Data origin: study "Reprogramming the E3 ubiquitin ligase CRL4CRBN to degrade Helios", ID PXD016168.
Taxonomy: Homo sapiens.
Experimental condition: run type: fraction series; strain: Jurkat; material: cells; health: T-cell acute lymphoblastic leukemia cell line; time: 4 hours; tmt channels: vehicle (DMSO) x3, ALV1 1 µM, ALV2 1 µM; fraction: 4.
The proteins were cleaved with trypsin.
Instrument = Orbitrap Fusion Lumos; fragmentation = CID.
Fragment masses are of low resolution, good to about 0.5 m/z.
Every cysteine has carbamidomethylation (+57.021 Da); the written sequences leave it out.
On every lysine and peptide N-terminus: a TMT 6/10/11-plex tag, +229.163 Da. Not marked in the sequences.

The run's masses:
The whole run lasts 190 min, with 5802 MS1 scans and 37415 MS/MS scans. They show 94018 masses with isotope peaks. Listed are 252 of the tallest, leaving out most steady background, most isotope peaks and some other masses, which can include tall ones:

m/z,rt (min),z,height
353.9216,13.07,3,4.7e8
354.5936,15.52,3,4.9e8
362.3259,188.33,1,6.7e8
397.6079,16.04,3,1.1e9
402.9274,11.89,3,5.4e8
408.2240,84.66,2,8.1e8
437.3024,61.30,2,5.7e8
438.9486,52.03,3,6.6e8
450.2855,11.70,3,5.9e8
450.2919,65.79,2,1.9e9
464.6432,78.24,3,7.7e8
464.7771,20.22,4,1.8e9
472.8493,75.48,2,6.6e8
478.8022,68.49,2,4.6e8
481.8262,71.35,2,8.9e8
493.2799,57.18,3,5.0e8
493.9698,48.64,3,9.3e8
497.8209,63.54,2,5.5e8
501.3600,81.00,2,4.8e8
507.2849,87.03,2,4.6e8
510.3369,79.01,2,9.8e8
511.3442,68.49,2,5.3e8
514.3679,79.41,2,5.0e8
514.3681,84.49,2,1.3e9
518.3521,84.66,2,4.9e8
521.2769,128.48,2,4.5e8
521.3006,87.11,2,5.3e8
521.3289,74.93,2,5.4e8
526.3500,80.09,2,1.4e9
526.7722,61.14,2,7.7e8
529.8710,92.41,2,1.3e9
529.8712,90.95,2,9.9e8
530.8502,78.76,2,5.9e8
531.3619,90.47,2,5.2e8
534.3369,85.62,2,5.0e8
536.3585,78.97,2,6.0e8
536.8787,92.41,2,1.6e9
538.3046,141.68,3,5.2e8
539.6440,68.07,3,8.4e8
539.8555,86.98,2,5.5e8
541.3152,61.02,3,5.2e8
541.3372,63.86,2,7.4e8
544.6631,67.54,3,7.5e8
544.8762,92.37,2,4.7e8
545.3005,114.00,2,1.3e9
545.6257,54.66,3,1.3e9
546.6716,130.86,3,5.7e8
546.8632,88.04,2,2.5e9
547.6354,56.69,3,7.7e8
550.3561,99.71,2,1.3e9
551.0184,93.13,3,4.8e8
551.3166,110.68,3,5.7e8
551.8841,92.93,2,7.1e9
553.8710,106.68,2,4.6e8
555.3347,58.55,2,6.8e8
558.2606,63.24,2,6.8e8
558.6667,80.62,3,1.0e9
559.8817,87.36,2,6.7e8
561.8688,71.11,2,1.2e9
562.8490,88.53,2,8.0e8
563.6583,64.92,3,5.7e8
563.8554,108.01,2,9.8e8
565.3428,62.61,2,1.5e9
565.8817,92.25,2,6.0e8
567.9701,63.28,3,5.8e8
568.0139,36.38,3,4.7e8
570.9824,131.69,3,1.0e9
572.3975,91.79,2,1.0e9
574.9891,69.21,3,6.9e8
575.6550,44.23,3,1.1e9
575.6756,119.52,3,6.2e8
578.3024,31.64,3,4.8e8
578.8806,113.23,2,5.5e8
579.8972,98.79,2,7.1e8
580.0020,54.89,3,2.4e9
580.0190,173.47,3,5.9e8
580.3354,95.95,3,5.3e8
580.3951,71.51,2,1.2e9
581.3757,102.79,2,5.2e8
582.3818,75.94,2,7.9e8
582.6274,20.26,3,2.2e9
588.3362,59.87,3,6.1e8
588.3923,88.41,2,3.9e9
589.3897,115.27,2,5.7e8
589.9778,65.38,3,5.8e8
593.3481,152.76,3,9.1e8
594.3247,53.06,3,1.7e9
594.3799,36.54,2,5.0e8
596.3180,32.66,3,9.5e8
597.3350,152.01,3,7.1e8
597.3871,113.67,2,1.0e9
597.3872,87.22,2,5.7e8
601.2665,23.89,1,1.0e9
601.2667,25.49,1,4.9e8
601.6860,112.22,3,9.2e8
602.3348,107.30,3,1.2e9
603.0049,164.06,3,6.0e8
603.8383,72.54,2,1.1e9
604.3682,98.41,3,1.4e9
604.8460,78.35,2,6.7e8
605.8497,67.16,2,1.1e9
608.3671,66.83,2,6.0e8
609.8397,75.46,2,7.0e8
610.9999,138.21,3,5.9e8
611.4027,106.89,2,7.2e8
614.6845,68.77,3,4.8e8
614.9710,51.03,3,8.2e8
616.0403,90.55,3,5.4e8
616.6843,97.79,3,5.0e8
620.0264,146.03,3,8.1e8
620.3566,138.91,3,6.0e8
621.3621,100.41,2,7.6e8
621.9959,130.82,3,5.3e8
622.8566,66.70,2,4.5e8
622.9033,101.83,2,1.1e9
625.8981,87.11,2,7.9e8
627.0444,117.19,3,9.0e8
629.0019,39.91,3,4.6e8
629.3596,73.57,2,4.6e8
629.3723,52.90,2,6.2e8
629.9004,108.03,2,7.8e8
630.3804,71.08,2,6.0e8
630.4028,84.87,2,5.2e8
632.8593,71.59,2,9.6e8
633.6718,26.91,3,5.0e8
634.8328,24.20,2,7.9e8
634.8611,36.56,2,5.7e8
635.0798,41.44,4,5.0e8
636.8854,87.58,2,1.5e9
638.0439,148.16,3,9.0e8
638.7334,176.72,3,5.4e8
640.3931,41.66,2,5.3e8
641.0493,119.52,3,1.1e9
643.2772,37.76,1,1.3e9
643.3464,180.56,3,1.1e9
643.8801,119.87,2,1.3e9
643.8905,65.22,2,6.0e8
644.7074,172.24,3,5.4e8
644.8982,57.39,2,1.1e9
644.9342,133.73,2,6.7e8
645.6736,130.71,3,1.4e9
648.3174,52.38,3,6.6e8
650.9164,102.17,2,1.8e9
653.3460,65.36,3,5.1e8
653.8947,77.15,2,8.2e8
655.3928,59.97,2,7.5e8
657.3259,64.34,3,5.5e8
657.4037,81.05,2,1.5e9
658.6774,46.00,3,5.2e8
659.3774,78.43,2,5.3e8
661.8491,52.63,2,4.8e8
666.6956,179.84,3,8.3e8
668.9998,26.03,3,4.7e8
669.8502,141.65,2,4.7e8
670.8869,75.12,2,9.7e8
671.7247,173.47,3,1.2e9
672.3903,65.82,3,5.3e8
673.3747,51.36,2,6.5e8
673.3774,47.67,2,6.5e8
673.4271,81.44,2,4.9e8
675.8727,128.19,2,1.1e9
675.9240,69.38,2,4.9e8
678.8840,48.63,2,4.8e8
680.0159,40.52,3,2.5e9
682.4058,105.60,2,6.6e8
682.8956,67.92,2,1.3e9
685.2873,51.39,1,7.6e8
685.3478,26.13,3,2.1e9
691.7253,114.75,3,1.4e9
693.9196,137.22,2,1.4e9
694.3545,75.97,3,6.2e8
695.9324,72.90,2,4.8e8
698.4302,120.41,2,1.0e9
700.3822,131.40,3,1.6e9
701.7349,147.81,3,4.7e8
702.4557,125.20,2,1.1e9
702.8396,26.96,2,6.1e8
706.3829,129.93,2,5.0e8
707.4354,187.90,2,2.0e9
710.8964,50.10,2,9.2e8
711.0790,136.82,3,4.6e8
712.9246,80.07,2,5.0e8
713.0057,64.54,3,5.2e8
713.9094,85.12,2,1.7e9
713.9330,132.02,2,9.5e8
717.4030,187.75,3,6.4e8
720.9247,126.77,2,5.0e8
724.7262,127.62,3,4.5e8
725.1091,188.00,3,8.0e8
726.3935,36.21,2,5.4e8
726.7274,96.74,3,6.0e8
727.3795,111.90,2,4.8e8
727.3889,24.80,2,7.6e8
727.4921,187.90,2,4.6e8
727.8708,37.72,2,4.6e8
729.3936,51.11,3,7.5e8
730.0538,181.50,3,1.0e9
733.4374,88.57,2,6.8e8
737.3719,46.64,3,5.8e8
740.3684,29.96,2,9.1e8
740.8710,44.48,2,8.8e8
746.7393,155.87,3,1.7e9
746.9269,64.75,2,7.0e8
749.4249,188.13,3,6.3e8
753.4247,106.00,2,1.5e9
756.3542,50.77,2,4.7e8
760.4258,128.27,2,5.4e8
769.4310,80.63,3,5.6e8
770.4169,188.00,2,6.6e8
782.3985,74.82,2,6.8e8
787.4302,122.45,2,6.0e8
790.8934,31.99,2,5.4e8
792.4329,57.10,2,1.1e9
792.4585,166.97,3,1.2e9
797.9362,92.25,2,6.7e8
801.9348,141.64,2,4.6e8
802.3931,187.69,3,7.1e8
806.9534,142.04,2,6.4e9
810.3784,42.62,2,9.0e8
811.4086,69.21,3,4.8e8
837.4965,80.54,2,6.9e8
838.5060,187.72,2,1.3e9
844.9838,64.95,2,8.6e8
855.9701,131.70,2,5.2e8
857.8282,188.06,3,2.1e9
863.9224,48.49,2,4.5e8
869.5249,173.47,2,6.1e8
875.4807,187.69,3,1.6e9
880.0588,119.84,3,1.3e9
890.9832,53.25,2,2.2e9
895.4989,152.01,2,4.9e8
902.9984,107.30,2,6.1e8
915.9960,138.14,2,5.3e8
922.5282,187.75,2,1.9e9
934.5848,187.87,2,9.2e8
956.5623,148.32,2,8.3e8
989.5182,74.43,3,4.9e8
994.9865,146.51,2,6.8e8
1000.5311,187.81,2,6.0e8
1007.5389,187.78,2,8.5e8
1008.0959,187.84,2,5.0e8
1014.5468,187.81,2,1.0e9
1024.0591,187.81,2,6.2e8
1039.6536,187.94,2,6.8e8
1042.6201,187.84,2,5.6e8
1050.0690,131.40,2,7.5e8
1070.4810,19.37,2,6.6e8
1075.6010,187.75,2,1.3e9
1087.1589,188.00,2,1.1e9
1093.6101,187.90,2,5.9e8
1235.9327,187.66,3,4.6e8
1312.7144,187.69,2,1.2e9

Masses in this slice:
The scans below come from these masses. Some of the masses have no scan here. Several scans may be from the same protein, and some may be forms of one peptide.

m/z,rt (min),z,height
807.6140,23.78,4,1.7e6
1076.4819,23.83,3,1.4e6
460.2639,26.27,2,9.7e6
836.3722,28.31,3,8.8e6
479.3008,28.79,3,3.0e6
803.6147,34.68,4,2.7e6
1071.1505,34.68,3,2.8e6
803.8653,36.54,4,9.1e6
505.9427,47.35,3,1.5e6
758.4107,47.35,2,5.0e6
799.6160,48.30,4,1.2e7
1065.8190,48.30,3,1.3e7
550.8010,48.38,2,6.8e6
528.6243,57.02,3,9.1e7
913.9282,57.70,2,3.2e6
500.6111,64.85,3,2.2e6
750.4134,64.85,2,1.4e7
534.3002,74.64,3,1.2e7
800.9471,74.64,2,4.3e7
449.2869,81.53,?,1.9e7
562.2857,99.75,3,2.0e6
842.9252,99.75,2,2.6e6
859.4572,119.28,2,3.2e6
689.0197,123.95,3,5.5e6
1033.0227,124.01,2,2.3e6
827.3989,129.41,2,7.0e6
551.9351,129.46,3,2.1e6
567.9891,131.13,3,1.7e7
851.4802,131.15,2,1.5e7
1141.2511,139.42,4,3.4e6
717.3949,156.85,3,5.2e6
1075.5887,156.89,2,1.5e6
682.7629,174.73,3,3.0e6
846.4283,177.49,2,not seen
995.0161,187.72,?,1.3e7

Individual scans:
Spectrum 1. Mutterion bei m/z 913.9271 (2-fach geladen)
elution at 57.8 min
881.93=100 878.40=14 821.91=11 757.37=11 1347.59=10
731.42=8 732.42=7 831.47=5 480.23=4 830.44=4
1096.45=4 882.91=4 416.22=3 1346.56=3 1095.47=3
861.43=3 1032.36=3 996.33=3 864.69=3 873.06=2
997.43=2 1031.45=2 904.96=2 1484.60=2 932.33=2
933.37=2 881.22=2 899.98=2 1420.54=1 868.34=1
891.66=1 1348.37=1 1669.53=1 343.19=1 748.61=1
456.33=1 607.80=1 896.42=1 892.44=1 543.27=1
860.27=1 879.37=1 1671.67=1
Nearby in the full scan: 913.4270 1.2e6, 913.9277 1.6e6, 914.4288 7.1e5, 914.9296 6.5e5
Ions assigned: none
Possible identities: unidentified

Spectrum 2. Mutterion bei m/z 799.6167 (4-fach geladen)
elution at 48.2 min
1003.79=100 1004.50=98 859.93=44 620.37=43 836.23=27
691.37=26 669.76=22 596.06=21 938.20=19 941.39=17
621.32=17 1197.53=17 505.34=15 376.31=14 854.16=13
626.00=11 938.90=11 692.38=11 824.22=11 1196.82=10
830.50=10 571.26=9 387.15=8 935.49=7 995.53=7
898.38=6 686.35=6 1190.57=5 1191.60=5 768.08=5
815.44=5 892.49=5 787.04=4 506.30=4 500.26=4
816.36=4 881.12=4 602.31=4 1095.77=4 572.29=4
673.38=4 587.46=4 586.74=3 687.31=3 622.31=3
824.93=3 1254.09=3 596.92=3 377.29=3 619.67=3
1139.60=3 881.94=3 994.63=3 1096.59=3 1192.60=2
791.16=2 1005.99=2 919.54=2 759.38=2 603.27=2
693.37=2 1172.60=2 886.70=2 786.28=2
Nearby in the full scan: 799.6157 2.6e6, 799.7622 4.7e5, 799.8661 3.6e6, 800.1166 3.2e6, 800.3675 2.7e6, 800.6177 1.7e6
Ions assigned: 376.31 (y1), 377.29 (y1 13C), 505.34 (y2), 506.30 (y2 13C), 596.06 (y9++), 602.31 (y3-H2O), 620.37 (y3), 621.32 (y3 13C), 673.38 (y4-H2O), 691.37 (y4), 692.38 (y4 13C), 824.22 (b12++), 881.12 (b13++), 919.54 (y6), 938.20 (b14++), 1003.79 (b15++), 1004.50 (a7), 1172.60 (y9-H2O), 1190.57 (y9), 1196.82 (b19++)
Possible identities:
* QMNENSVTHCSENNMPSSDLADEK, probability 99%
Source protein: Protein SCAF11 (SCAF11, Q99590)

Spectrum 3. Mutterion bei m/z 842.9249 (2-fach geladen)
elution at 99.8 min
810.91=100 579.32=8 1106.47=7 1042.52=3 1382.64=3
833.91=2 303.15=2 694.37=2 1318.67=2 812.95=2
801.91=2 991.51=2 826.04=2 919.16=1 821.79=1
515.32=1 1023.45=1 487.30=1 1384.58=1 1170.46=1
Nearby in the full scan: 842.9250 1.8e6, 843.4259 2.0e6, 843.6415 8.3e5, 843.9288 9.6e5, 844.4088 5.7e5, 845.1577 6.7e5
Ions assigned: 303.15 (y2), 487.30 (a3), 515.32 (b3), 579.32 (y4), 694.37 (y5), 833.91 (parent-H2O++), 991.51 (b7), 1023.45 (y8), 1106.47 (b8), 1382.64 (b10)
Possible identities:
* ATIM(ox)SLEDFEQR, probability 99%
Source protein: Nuclear distribution protein nudE homolog 1 (NDE1, Q9NXR1)

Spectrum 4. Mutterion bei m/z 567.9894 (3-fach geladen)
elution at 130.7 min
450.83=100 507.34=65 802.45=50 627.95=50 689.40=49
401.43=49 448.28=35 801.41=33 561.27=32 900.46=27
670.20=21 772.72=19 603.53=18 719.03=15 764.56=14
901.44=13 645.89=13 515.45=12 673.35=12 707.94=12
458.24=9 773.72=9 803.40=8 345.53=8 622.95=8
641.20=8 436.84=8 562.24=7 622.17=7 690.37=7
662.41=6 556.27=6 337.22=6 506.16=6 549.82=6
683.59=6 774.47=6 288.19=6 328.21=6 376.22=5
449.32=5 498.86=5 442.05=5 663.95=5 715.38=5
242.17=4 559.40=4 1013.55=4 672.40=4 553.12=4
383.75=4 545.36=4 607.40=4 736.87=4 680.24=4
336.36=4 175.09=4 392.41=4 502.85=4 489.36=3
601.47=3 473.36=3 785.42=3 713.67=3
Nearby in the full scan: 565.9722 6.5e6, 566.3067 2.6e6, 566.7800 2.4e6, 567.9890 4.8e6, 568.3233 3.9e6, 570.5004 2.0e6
Ions assigned: 175.09 (y1), 288.19 (y2), 401.43 (y6++ or b5++), 448.28 (y3), 449.32 (y3 13C), 450.83 (b6++), 458.24 (b2), 507.34 (b7++), 515.45 (y8++), 545.36 (b3), 561.27 (y4), 562.24 (y4 13C), 622.95 (y10++), 627.95 (b9++), 673.35 (b4), 689.40 (y5), 690.37 (y5 13C), 707.94 (b10++), 764.56 (b11++), 785.42 (y6-NH3), 801.41 (b5), 802.45 (y6), 803.40 (y6 13C), 900.46 (b6), 1013.55 (b7)
Possible identities:
* LDSQQVLQLCLR, probability 99%
Source protein: BLOC-1-related complex subunit 5 (BORCS5, Q969J3)

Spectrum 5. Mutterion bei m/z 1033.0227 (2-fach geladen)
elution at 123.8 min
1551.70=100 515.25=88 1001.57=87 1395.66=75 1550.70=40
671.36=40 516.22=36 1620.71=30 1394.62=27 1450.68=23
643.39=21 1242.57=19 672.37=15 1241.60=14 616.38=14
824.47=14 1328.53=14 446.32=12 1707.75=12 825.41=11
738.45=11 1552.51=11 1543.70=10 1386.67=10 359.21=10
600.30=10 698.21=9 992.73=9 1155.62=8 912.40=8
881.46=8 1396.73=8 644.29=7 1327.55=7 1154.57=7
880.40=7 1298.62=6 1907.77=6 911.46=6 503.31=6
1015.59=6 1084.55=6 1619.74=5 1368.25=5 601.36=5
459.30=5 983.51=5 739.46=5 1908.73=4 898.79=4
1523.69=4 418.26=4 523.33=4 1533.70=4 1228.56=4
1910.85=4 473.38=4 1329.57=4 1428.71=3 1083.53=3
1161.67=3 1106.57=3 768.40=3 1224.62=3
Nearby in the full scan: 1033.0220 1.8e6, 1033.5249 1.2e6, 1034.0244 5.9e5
Ions assigned: 359.21 (b1), 446.32 (b2), 515.25 (y4 or a3), 600.30 (b4), 601.36 (b4 13C), 643.39 (a5), 671.36 (b5), 672.37 (b5 13C), 698.21 (y13++), 768.40 (b6), 824.47 (y7), 911.46 (y8), 1083.53 (b9), 1154.57 (b10), 1224.62 (b11-NH3), 1241.60 (b11), 1394.62 (y13), 1533.70 (b14-NH3), 1550.70 (b14), 1619.74 (y16)
Possible identities:
* ESPGAPPAFASPPDPWGR, probability 99%
Source protein: Probable fibrosin-1 (FBRS, Q9HAH7)

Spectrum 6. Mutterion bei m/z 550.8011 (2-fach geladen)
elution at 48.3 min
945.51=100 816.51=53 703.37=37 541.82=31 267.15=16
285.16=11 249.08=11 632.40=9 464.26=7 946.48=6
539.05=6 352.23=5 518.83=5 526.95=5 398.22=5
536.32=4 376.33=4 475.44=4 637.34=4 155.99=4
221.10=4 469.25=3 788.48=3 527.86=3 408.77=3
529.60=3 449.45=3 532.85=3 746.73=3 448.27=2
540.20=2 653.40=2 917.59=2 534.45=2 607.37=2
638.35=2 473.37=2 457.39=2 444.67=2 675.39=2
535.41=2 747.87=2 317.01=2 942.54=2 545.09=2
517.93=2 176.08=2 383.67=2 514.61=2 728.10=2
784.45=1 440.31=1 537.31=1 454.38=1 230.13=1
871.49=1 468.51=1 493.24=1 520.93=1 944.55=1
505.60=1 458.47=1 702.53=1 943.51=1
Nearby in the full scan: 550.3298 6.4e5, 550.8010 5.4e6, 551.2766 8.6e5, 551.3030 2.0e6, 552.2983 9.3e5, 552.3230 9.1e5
Ions assigned: 155.99 (y1), 267.15 (y2-H2O), 285.16 (y2), 398.22 (y3), 464.26 (b2), 469.25 (y4), 541.82 (parent-H2O++), 632.40 (b4), 637.34 (y6), 703.37 (b5), 788.48 (a6), 816.51 (b6), 917.59 (a7), 945.51 (b7), 946.48 (b7 13C)
Possible identities:
* SFPAAIEH, probability 99%
Source protein: Ubiquitin-like modifier-activating enzyme 6 (UBA6, A0AVT1)

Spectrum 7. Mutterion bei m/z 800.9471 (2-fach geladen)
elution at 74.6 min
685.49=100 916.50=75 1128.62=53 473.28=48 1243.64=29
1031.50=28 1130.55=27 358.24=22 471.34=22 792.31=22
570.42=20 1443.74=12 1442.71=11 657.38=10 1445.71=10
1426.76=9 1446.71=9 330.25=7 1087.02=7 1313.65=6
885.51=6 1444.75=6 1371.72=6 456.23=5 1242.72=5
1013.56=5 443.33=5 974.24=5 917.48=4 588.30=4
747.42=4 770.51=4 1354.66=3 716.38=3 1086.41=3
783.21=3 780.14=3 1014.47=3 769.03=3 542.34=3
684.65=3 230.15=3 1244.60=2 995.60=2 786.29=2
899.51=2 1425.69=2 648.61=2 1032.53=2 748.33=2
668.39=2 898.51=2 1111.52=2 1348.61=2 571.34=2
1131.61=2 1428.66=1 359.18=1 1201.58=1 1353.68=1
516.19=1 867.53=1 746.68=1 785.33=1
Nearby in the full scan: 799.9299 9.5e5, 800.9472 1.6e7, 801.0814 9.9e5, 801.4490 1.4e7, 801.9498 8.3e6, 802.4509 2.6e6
Ions assigned: 330.25 (a1), 358.24 (b1), 443.33 (a2), 456.23 (y4-NH3), 471.34 (b2), 473.28 (y4), 542.34 (a3), 570.42 (b3), 588.30 (y5), 657.38 (a4), 668.39 (b4-NH3), 685.49 (b4), 716.38 (y6), 770.51 (a5), 786.29 (y7-NH3), 867.53 (b6-H2O), 885.51 (b6), 898.51 (y8-H2O), 899.51 (y8-NH3), 916.50 (y8), 917.48 (y8 13C), 995.60 (b7-H2O), 1031.50 (y9), 1032.53 (y9 13C), 1128.62 (b8), 1130.55 (y10), 1131.61 (y10 13C), 1242.72 (b9), 1243.64 (y11), 1244.60 (y11 13C), 1313.65 (b10), 1426.76 (b11)
Possible identities:
* QLVDISQDNALR, probability 99%
Source protein: SH3 domain-binding glutamic acid-rich-like protein 3 (SH3BGRL3, Q9H299)

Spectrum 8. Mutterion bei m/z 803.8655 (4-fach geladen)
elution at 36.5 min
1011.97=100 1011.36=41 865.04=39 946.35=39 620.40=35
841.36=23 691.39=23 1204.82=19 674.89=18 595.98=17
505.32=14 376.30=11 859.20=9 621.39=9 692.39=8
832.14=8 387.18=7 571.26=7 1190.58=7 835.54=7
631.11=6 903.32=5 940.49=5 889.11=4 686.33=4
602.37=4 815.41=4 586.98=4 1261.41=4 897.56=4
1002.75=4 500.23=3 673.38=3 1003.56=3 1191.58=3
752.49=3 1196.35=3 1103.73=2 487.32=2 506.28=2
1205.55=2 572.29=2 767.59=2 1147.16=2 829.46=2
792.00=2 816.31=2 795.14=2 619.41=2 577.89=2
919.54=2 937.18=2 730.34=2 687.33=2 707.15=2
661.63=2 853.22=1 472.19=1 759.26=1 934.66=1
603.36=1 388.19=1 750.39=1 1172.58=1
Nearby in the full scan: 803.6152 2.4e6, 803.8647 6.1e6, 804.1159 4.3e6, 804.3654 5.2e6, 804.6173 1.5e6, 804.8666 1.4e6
Ions assigned: 376.30 (y1), 505.32 (y2 or b2), 595.98 (y9++), 620.40 (y3), 621.39 (y3 13C), 673.38 (y4-H2O), 691.39 (y4), 692.39 (y4 13C), 859.20 (y21-H2O+++), 865.04 (y21+++), 889.11 (b13++), 946.35 (b14++), 1011.36 (b15++), 1190.58 (y9), 1191.58 (y9 13C), 1204.82 (b19++)
Possible identities:
* QM(ox)NENSVTHCSENNMPSSDLADEK picked at isotope +1, probability 85%
* QMNENSVTHCSENNM(ox)PSSDLADEK picked at isotope +1, probability 5%
Source protein: Protein SCAF11 (SCAF11, Q99590)

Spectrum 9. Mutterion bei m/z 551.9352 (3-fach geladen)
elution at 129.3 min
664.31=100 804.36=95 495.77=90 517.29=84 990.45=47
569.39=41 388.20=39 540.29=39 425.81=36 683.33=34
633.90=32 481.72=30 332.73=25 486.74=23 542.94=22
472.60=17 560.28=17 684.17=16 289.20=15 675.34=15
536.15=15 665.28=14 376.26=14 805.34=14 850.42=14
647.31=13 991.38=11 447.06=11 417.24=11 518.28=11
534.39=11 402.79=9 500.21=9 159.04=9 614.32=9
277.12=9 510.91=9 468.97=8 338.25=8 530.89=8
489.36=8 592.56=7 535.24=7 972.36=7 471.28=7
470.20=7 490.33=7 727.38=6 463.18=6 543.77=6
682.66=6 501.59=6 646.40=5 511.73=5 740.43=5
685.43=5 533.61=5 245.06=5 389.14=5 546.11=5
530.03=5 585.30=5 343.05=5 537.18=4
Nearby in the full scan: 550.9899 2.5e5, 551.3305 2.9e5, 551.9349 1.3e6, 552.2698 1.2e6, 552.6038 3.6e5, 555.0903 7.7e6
Ions assigned: 159.04 (immonium W), 289.20 (y2), 332.73 (y5++), 388.20 (y3), 389.14 (y3 13C), 402.79 (b5++), 425.81 (y6++), 486.74 (b6-H2O++), 495.77 (b6++), 500.21 (y4-NH3), 517.29 (y4), 518.28 (y4 13C), 560.28 (b3), 569.39 (b7++), 633.90 (b8++), 646.40 (y5-H2O), 647.31 (a4 or y5-NH3), 664.31 (y5), 665.28 (y5 13C), 675.34 (b4), 683.33 (b9++), 740.43 (b10++), 804.36 (b5), 805.34 (b5 13C), 850.42 (y6), 990.45 (b6), 991.38 (b6 13C)
Possible identities:
* GCIDEWFEVNR, probability 99%
Source protein: E3 ubiquitin-protein ligase ZNRF2 (ZNRF2, Q8NHG8)

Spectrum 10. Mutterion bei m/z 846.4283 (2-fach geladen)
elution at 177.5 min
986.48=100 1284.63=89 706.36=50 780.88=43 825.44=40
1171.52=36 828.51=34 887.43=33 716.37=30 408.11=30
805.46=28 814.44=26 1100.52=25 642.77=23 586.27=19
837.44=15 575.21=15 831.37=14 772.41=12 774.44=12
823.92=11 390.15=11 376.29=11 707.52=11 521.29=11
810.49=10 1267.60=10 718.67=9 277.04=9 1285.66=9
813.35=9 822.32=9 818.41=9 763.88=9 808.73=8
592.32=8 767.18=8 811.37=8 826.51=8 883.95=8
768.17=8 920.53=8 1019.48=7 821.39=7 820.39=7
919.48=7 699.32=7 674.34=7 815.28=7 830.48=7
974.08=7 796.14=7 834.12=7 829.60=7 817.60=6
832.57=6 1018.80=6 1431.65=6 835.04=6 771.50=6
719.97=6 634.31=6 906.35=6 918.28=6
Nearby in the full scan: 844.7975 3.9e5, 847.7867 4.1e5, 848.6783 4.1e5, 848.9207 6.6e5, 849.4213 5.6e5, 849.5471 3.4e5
Ions assigned: 390.15 (y3-H2O), 408.11 (y3), 521.29 (y4), 575.21 (y5-NH3), 592.32 (y5), 706.36 (y6), 707.52 (y6 13C), 774.44 (b5), 805.46 (y7), 837.44 (parent-H2O++), 887.43 (b6), 986.48 (b7), 1100.52 (b8), 1171.52 (b9), 1267.60 (b10-NH3), 1284.63 (b10), 1285.66 (b10 13C), 1431.65 (b11)
Possible identities:
* NNSNDIVNAIM(ox)EL, probability 99%
Source protein: Nascent polypeptide-associated complex subunit alpha, muscle-specific form (NACA, E9PAV3) (or a close relative)

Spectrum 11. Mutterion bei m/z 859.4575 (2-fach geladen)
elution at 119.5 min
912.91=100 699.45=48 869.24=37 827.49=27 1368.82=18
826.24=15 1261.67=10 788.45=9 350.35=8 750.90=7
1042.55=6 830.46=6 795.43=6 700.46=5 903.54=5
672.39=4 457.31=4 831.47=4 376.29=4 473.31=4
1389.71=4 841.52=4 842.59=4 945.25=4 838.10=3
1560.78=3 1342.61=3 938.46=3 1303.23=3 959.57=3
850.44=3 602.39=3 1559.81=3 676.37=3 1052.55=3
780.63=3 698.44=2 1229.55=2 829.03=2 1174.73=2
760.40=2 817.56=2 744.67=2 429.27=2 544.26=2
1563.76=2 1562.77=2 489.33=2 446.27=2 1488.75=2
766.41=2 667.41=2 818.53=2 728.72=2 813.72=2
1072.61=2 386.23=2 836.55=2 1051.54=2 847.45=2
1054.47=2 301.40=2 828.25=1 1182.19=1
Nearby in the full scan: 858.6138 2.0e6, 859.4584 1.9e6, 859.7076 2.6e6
Ions assigned: none
Possible identities: no peptide assigned

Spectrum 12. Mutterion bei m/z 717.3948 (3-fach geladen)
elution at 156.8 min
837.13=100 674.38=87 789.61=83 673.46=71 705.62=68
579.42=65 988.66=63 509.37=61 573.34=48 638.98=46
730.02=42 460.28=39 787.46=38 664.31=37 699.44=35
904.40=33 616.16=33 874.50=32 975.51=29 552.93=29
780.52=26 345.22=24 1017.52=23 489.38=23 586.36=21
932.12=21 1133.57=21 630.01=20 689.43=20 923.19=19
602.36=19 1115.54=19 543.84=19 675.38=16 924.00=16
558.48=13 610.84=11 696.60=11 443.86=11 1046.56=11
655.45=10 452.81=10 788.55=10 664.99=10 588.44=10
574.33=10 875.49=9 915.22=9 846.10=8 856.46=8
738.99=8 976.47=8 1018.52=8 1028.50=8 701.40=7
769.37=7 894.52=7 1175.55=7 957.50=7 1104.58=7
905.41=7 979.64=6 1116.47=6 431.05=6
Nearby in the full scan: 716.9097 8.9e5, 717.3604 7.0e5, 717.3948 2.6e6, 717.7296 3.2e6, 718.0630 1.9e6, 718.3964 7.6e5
Ions assigned: 345.22 (y3), 460.28 (y4), 489.38 (b2), 558.48 (y11-H2O++), 573.34 (y5), 579.42 (b9-H2O++), 588.44 (b9++), 602.36 (b3), 630.01 (b10-H2O++), 638.98 (b10++), 673.46 (b11-H2O++), 674.38 (y6), 675.38 (y6 13C), 689.43 (b4), 730.02 (b12-H2O++), 738.99 (b12++), 769.37 (y7-H2O), 780.52 (b13-H2O++), 787.46 (y7), 788.55 (y7 13C), 789.61 (b13++), 837.13 (b14-H2O++), 846.10 (b14++), 856.46 (y8-H2O), 874.50 (y8), 875.49 (y8 13C), 894.52 (b15-H2O++), 904.40 (b6), 905.41 (b6 13C), 923.19 (b16-H2O++), 932.12 (b16++), 957.50 (y9-H2O), 975.51 (y9), 976.47 (y9 13C), 979.64 (b17-H2O++), 988.66 (b17++), 1017.52 (b7), 1018.52 (b7 13C), 1028.50 (y10-H2O), 1046.56 (y10), 1104.58 (b8), 1133.57 (y11), 1175.55 (b9)
Possible identities:
* CVISTNISATSLTIDGIR, probability 99%
Source protein: Probable ATP-dependent RNA helicase DHX40 (DHX40, Q8IX18)

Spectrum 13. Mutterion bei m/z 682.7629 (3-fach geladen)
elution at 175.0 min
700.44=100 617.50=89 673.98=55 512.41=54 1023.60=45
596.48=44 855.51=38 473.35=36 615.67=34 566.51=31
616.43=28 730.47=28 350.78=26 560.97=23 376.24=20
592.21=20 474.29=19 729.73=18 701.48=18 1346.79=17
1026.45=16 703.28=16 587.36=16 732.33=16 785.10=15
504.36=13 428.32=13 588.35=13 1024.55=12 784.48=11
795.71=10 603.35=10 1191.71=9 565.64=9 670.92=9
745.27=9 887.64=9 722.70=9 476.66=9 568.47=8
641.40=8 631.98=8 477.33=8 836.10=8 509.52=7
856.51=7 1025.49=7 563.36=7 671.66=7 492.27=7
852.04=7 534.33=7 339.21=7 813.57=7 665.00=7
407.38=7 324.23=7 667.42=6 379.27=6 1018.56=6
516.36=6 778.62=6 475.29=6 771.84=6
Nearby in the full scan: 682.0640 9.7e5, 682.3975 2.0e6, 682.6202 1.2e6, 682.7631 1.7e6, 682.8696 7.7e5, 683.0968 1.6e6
Ions assigned: 350.78 (y4++), 376.24 (y1), 407.38 (y5++), 428.32 (b7++), 476.66 (b8++), 504.36 (y2), 512.41 (b9++), 560.97 (b10++), 596.48 (y9++), 603.35 (y3), 617.50 (b11++), 631.98 (y10++), 665.00 (b12-H2O++), 667.42 (b5-H2O), 673.98 (b12++), 700.44 (y4), 701.48 (y4 13C), 722.70 (b13++), 732.33 (y12++), 784.48 (b6), 813.57 (y5), 836.10 (b15++), 855.51 (b7), 856.51 (b7 13C), 1023.60 (b9 or y7), 1191.71 (y9), 1346.79 (b12)
Possible identities:
* GPLSTVAPAPLLPVQK, probability 99%
Source protein: Nascent polypeptide-associated complex subunit alpha, muscle-specific form (NACA, E9PAV3)

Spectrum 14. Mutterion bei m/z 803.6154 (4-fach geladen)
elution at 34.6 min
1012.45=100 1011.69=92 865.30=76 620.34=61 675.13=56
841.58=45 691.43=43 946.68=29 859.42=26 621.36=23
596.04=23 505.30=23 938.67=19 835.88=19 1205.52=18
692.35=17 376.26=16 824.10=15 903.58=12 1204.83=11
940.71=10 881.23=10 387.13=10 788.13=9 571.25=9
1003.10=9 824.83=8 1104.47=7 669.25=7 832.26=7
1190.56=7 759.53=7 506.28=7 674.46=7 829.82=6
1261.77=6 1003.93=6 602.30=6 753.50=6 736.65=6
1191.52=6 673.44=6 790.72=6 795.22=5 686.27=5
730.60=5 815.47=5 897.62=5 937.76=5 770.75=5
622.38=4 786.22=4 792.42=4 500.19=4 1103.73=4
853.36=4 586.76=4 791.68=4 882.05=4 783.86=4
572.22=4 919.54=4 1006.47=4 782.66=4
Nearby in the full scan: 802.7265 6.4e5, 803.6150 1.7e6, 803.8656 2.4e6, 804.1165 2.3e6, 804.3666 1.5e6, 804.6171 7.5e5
Against scan 2, the neutral mass is about 15.99 Da heavier. The peaks in common include scan 2's b13++, y1, y2, y3, y4, y6, y9 and y9++. Moved by the same mass, divided by the ion's charge: that scan's b15++ to 1011.69, b19++ to 1204.83.
Ions assigned: 376.26 (y1), 505.30 (y2), 506.28 (y2 13C), 596.04 (y9++), 602.30 (y3-H2O), 620.34 (y3), 621.36 (y3 13C), 673.44 (y4-H2O), 691.43 (y4), 692.35 (y4 13C), 759.53 (b11++), 824.10 (b12++), 881.23 (b13++), 919.54 (y6), 1006.47 (y7), 1011.69 (b15++), 1103.73 (b17++), 1190.56 (y9), 1191.52 (y9 13C), 1204.83 (b19++)
Possible identities:
* QMNENSVTHCSENNM(ox)PSSDLADEK, probability 98%
Source protein: Protein SCAF11 (SCAF11, Q99590)

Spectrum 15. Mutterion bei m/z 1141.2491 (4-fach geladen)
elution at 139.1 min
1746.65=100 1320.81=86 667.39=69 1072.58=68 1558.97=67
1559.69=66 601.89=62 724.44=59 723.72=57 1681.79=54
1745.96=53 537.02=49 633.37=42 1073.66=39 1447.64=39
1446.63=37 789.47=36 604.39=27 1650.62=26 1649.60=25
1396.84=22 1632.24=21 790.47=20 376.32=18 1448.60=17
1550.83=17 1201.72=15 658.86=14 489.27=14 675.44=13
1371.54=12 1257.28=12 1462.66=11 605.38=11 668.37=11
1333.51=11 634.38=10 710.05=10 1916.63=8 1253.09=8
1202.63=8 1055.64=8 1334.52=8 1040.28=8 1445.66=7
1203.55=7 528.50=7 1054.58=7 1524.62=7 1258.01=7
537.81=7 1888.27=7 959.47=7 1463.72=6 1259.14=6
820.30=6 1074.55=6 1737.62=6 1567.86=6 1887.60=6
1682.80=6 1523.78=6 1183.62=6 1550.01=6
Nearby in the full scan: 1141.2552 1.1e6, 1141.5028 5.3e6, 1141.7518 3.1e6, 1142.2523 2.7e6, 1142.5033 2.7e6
Ions assigned: 376.32 (y1), 489.27 (y2), 537.02 (y8++ or b7++), 601.89 (b8++), 604.39 (y3), 605.38 (y3 13C), 667.39 (b9++), 675.44 (y4), 723.72 (b10++), 789.47 (y5), 790.47 (y5 13C), 959.47 (b6), 1054.58 (y8-H2O), 1072.58 (y8), 1073.66 (y8 13C), 1183.62 (y9-H2O), 1201.72 (y9), 1333.51 (b9), 1334.52 (b9 13C), 1371.54 (y22-NH3++ or y22-H2O++), 1446.63 (b10), 1447.64 (b10 13C), 1523.78 (b23++), 1558.97 (y25++), 1745.96 (b27++), 1887.60 (b30++), 1916.63 (y31++)
Possible identities:
* HFSEDNNEMIPMECDSFCSDQNESEVEPSVNADLK, probability 90%
Source protein: Protein SCAF11 (SCAF11, Q99590)

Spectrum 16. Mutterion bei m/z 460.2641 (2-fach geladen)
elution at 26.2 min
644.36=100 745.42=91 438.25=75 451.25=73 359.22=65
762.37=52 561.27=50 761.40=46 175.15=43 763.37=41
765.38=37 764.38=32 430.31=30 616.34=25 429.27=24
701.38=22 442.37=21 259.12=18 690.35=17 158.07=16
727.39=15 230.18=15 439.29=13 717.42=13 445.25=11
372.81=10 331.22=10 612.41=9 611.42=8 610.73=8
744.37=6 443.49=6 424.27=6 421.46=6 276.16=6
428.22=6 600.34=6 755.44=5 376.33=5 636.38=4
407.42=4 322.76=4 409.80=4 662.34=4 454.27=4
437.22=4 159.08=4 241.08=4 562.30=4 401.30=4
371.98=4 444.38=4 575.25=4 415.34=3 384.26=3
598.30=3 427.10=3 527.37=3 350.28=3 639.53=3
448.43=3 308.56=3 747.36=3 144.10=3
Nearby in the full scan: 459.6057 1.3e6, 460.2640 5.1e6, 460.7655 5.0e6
Ions assigned: none
Possible identities: unassigned

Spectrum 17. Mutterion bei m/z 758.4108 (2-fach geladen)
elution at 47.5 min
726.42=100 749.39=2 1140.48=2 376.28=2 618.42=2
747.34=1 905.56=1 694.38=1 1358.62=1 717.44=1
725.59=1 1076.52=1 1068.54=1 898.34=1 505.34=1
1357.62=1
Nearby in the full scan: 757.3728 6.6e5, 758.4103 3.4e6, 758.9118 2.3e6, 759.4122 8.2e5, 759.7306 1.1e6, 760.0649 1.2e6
Ions assigned: 376.28 (y1), 505.34 (y2), 618.42 (y3), 749.39 (parent-H2O++)
Possible identities:
* AM(ox)YSAELEK, probability 90%
Source protein: Thyroid receptor-interacting protein 11 (TRIP11, Q15643)

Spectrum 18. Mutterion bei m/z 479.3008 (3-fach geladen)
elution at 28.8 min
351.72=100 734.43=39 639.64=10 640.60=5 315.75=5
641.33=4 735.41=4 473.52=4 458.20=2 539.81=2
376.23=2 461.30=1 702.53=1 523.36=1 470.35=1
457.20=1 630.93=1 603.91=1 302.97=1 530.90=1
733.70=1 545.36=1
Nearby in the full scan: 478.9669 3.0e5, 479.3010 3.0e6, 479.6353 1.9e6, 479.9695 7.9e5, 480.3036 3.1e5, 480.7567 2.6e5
Ions assigned: 351.72 (y6++), 473.52 (parent-H2O+++), 734.43 (b2), 735.41 (b2 13C)
Possible identities:
* KFAVPM(ox)LR, probability 45%
* something else, probability 55%
Source protein: Carbohydrate sulfotransferase 12 (CHST12, Q9NRB3), if the peptide is right

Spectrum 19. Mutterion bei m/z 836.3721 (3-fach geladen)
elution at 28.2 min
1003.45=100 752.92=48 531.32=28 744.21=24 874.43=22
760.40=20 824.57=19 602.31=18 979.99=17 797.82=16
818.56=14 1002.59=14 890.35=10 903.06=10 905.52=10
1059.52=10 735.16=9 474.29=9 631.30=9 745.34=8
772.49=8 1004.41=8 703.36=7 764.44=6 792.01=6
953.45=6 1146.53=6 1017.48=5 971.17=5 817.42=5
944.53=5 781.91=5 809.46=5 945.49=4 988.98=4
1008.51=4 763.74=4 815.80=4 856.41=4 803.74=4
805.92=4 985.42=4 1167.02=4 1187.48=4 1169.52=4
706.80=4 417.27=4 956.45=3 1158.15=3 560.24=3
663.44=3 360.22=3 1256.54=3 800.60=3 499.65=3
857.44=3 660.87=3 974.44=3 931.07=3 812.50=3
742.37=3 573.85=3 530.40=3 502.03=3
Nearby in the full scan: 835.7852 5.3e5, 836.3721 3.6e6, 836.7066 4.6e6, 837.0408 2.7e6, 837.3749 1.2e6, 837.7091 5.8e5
Ions assigned: 360.22 (y4), 417.27 (y5), 474.29 (y6), 530.40 (y14++), 531.32 (y7), 573.85 (y15++), 602.31 (y8), 631.30 (b3), 660.87 (y17++), 703.36 (y9), 742.37 (y10-H2O), 752.92 (y19++), 760.40 (y10), 781.91 (b14++), 809.46 (y20++), 817.42 (b15++), 856.41 (y11-H2O), 874.43 (y11), 890.35 (b6), 903.06 (b17++), 905.52 (b7-H3PO4), 953.45 (b18++), 979.99 (b19-H2O++), 988.98 (b19++), 1002.59 (b8-H3PO4 or y13), 1003.45 (b7), 1004.41 (b7 13C), 1017.48 (b20++), 1059.52 (y14), 1146.53 (y15), 1167.02 (b25++), 1169.52 (b9-H2O), 1187.48 (b9), 1256.54 (b10-H2O)
Possible identities:
* AYS(ph)GSDLPSSSSGGANGTAGGGGGAR, probability 45%
* AY(ph)SGSDLPSSSSGGANGTAGGGGGAR, probability 25%
* AYSGS(ph)DLPSSSSGGANGTAGGGGGAR, probability 25%
Source protein: E3 ubiquitin-protein ligase ZNRF2 (ZNRF2, Q8NHG8)

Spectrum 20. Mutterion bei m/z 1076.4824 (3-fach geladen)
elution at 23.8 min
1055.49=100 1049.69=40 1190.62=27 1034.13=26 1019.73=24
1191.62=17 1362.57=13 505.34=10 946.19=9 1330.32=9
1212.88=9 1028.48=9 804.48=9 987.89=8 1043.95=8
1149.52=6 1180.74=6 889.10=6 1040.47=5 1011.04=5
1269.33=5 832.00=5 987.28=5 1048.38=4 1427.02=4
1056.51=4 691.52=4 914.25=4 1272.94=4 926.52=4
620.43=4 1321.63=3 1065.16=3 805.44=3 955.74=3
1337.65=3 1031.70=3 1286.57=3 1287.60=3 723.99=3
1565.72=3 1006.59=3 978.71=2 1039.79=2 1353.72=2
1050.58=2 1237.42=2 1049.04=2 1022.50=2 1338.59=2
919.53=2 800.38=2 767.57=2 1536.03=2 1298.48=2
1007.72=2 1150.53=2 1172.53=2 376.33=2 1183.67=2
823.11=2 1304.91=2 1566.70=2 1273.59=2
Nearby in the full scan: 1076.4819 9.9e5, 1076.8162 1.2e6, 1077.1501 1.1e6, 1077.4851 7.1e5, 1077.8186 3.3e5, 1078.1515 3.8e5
Against scan 14, the neutral mass is about 15.99 Da heavier. The peaks in common include scan 14's y1, y2, y3, y4, y6, y7 and y9. Shifted by that mass, divided by the ion's charge: that scan's b12++ to 832.00, b13++ to 889.10, b15++ to 1019.73, b19++ to 1212.88.
Ions assigned: 376.33 (y1), 505.34 (y2), 620.43 (y3), 691.52 (y4), 723.99 (b10++), 804.48 (y5), 805.44 (y5 13C), 832.00 (b12++), 889.10 (b13++), 919.53 (y6), 946.19 (b14++), 1006.59 (y7), 1007.72 (y7 13C), 1019.73 (b15++), 1048.38 (b7), 1149.52 (b8), 1150.53 (b8 13C), 1172.53 (y9-H2O), 1183.67 (y19++), 1190.62 (y9), 1191.62 (y9 13C), 1212.88 (b19++), 1286.57 (b9), 1287.60 (b9 13C), 1337.65 (y10), 1338.59 (y10 13C), 1565.72 (y12), 1566.70 (y12 13C)
Possible identities:
* QM(ox)NENSVTHCSENNM(ox)PSSDLADEK, probability 99%
Source protein: Protein SCAF11 (SCAF11, Q99590)

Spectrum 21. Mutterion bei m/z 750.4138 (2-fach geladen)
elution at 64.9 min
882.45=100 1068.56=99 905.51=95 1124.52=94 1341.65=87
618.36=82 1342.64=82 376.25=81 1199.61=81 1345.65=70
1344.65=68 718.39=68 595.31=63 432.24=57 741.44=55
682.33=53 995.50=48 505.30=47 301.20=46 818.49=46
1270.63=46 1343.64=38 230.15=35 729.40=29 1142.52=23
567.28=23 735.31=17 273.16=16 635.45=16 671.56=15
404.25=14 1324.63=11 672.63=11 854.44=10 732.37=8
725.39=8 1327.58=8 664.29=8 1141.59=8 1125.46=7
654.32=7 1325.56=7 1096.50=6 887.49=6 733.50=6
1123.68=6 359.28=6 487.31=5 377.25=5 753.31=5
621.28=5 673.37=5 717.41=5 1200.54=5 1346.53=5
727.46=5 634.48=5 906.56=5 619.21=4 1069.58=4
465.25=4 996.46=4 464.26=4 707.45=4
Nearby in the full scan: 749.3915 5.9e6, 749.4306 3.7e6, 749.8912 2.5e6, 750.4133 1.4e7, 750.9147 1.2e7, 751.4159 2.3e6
Against scan 17, the neutral mass is about 15.99 Da lighter. Shared peaks include scan 17's y1, y2 and y3.
Ions assigned: 273.16 (a1), 301.20 (b1), 359.28 (y1-NH3), 376.25 (y1), 377.25 (y1 13C), 404.25 (a2), 432.24 (b2), 487.31 (y2-H2O), 505.30 (y2), 567.28 (a3), 595.31 (b3), 618.36 (y3), 619.21 (y3 13C), 654.32 (a4), 664.29 (b4-H2O), 682.33 (b4), 725.39 (a5), 729.40 (y4-H2O), 735.31 (b5-H2O), 741.44 (parent-H2O++), 753.31 (b5), 818.49 (y5), 854.44 (a6), 882.45 (b6), 887.49 (y6-H2O), 905.51 (y6), 906.56 (y6 13C), 995.50 (b7), 996.46 (b7 13C), 1068.56 (y7), 1069.58 (y7 13C), 1096.50 (a8), 1124.52 (b8), 1125.46 (b8 13C), 1199.61 (y8), 1200.54 (y8 13C)
Possible identities:
* AMYSAELEK, probability 99%
Source protein: Thyroid receptor-interacting protein 11 (TRIP11, Q15643)

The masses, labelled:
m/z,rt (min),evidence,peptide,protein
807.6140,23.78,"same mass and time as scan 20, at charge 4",QM(ox)NENSVTHCSENNM(ox)PSSDLADEK,SCAF11
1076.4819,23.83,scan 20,QM(ox)NENSVTHCSENNM(ox)PSSDLADEK,SCAF11
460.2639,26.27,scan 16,unknown,-
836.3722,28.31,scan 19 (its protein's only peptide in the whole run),AYS(ph)GSDLPSSSSGGANGTAGGGGGAR (site uncertain),ZNRF2 (rests on one peptide)
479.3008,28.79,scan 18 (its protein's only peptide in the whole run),KFAVPM(ox)LR (only a guess),"CHST12, if the peptide is right (rests on one peptide)"
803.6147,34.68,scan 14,QMNENSVTHCSENNM(ox)PSSDLADEK,SCAF11
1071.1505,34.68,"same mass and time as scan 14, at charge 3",QMNENSVTHCSENNM(ox)PSSDLADEK,SCAF11
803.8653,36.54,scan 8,QM(ox)NENSVTHCSENNMPSSDLADEK picked at isotope +1 (site uncertain),SCAF11
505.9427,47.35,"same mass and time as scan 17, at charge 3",AM(ox)YSAELEK,TRIP11
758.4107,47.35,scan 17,AM(ox)YSAELEK,TRIP11
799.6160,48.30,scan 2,QMNENSVTHCSENNMPSSDLADEK,SCAF11
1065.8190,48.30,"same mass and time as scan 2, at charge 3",QMNENSVTHCSENNMPSSDLADEK,SCAF11
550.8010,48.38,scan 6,SFPAAIEH,UBA6
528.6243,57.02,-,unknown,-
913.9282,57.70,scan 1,unknown,-
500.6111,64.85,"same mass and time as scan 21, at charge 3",AMYSAELEK,TRIP11
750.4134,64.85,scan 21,AMYSAELEK,TRIP11
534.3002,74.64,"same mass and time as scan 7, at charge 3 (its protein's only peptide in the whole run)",QLVDISQDNALR,SH3BGRL3 (rests on one peptide)
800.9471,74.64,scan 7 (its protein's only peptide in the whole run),QLVDISQDNALR,SH3BGRL3 (rests on one peptide)
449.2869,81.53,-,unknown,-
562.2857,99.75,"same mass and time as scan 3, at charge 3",ATIM(ox)SLEDFEQR,NDE1
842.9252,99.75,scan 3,ATIM(ox)SLEDFEQR,NDE1
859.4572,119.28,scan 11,unknown,-
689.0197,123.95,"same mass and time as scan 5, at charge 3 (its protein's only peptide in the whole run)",ESPGAPPAFASPPDPWGR,FBRS (rests on one peptide)
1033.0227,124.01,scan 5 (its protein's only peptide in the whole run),ESPGAPPAFASPPDPWGR,FBRS (rests on one peptide)
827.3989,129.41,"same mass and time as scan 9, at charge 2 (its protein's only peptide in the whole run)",GCIDEWFEVNR,ZNRF2 (rests on one peptide)
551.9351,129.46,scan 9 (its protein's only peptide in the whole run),GCIDEWFEVNR,ZNRF2 (rests on one peptide)
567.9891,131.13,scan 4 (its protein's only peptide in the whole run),LDSQQVLQLCLR,BORCS5 (rests on one peptide)
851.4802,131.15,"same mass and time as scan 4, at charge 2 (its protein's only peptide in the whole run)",LDSQQVLQLCLR,BORCS5 (rests on one peptide)
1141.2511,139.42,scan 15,HFSEDNNEMIPMECDSFCSDQNESEVEPSVNADLK,SCAF11
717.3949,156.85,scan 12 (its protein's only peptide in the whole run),CVISTNISATSLTIDGIR,DHX40 (rests on one peptide)
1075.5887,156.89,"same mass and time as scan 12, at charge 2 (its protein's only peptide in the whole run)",CVISTNISATSLTIDGIR,DHX40 (rests on one peptide)
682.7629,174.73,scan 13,GPLSTVAPAPLLPVQK,NACA
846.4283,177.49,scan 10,NNSNDIVNAIM(ox)EL,NACA (or a close relative)
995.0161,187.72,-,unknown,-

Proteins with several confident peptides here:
- Scans 2, 8, 14, 15 and 20: 2 peptides of Protein SCAF11 (SCAF11, Q99590). These scans cover residues 708-766 of its 1463 residues.
- Scans 9 and 19: 2 peptides of E3 ubiquitin-protein ligase ZNRF2 (ZNRF2, Q8NHG8). These scans cover residues 17-42 and 224-234 of its 242 residues.
- Scans 10 and 13: 2 peptides of Nascent polypeptide-associated complex subunit alpha, muscle-specific form (NACA, E9PAV3). These scans cover residues 1728-1743 and 2064-2076 of its 2078 residues. 1 of the peptides could also come from a close relative.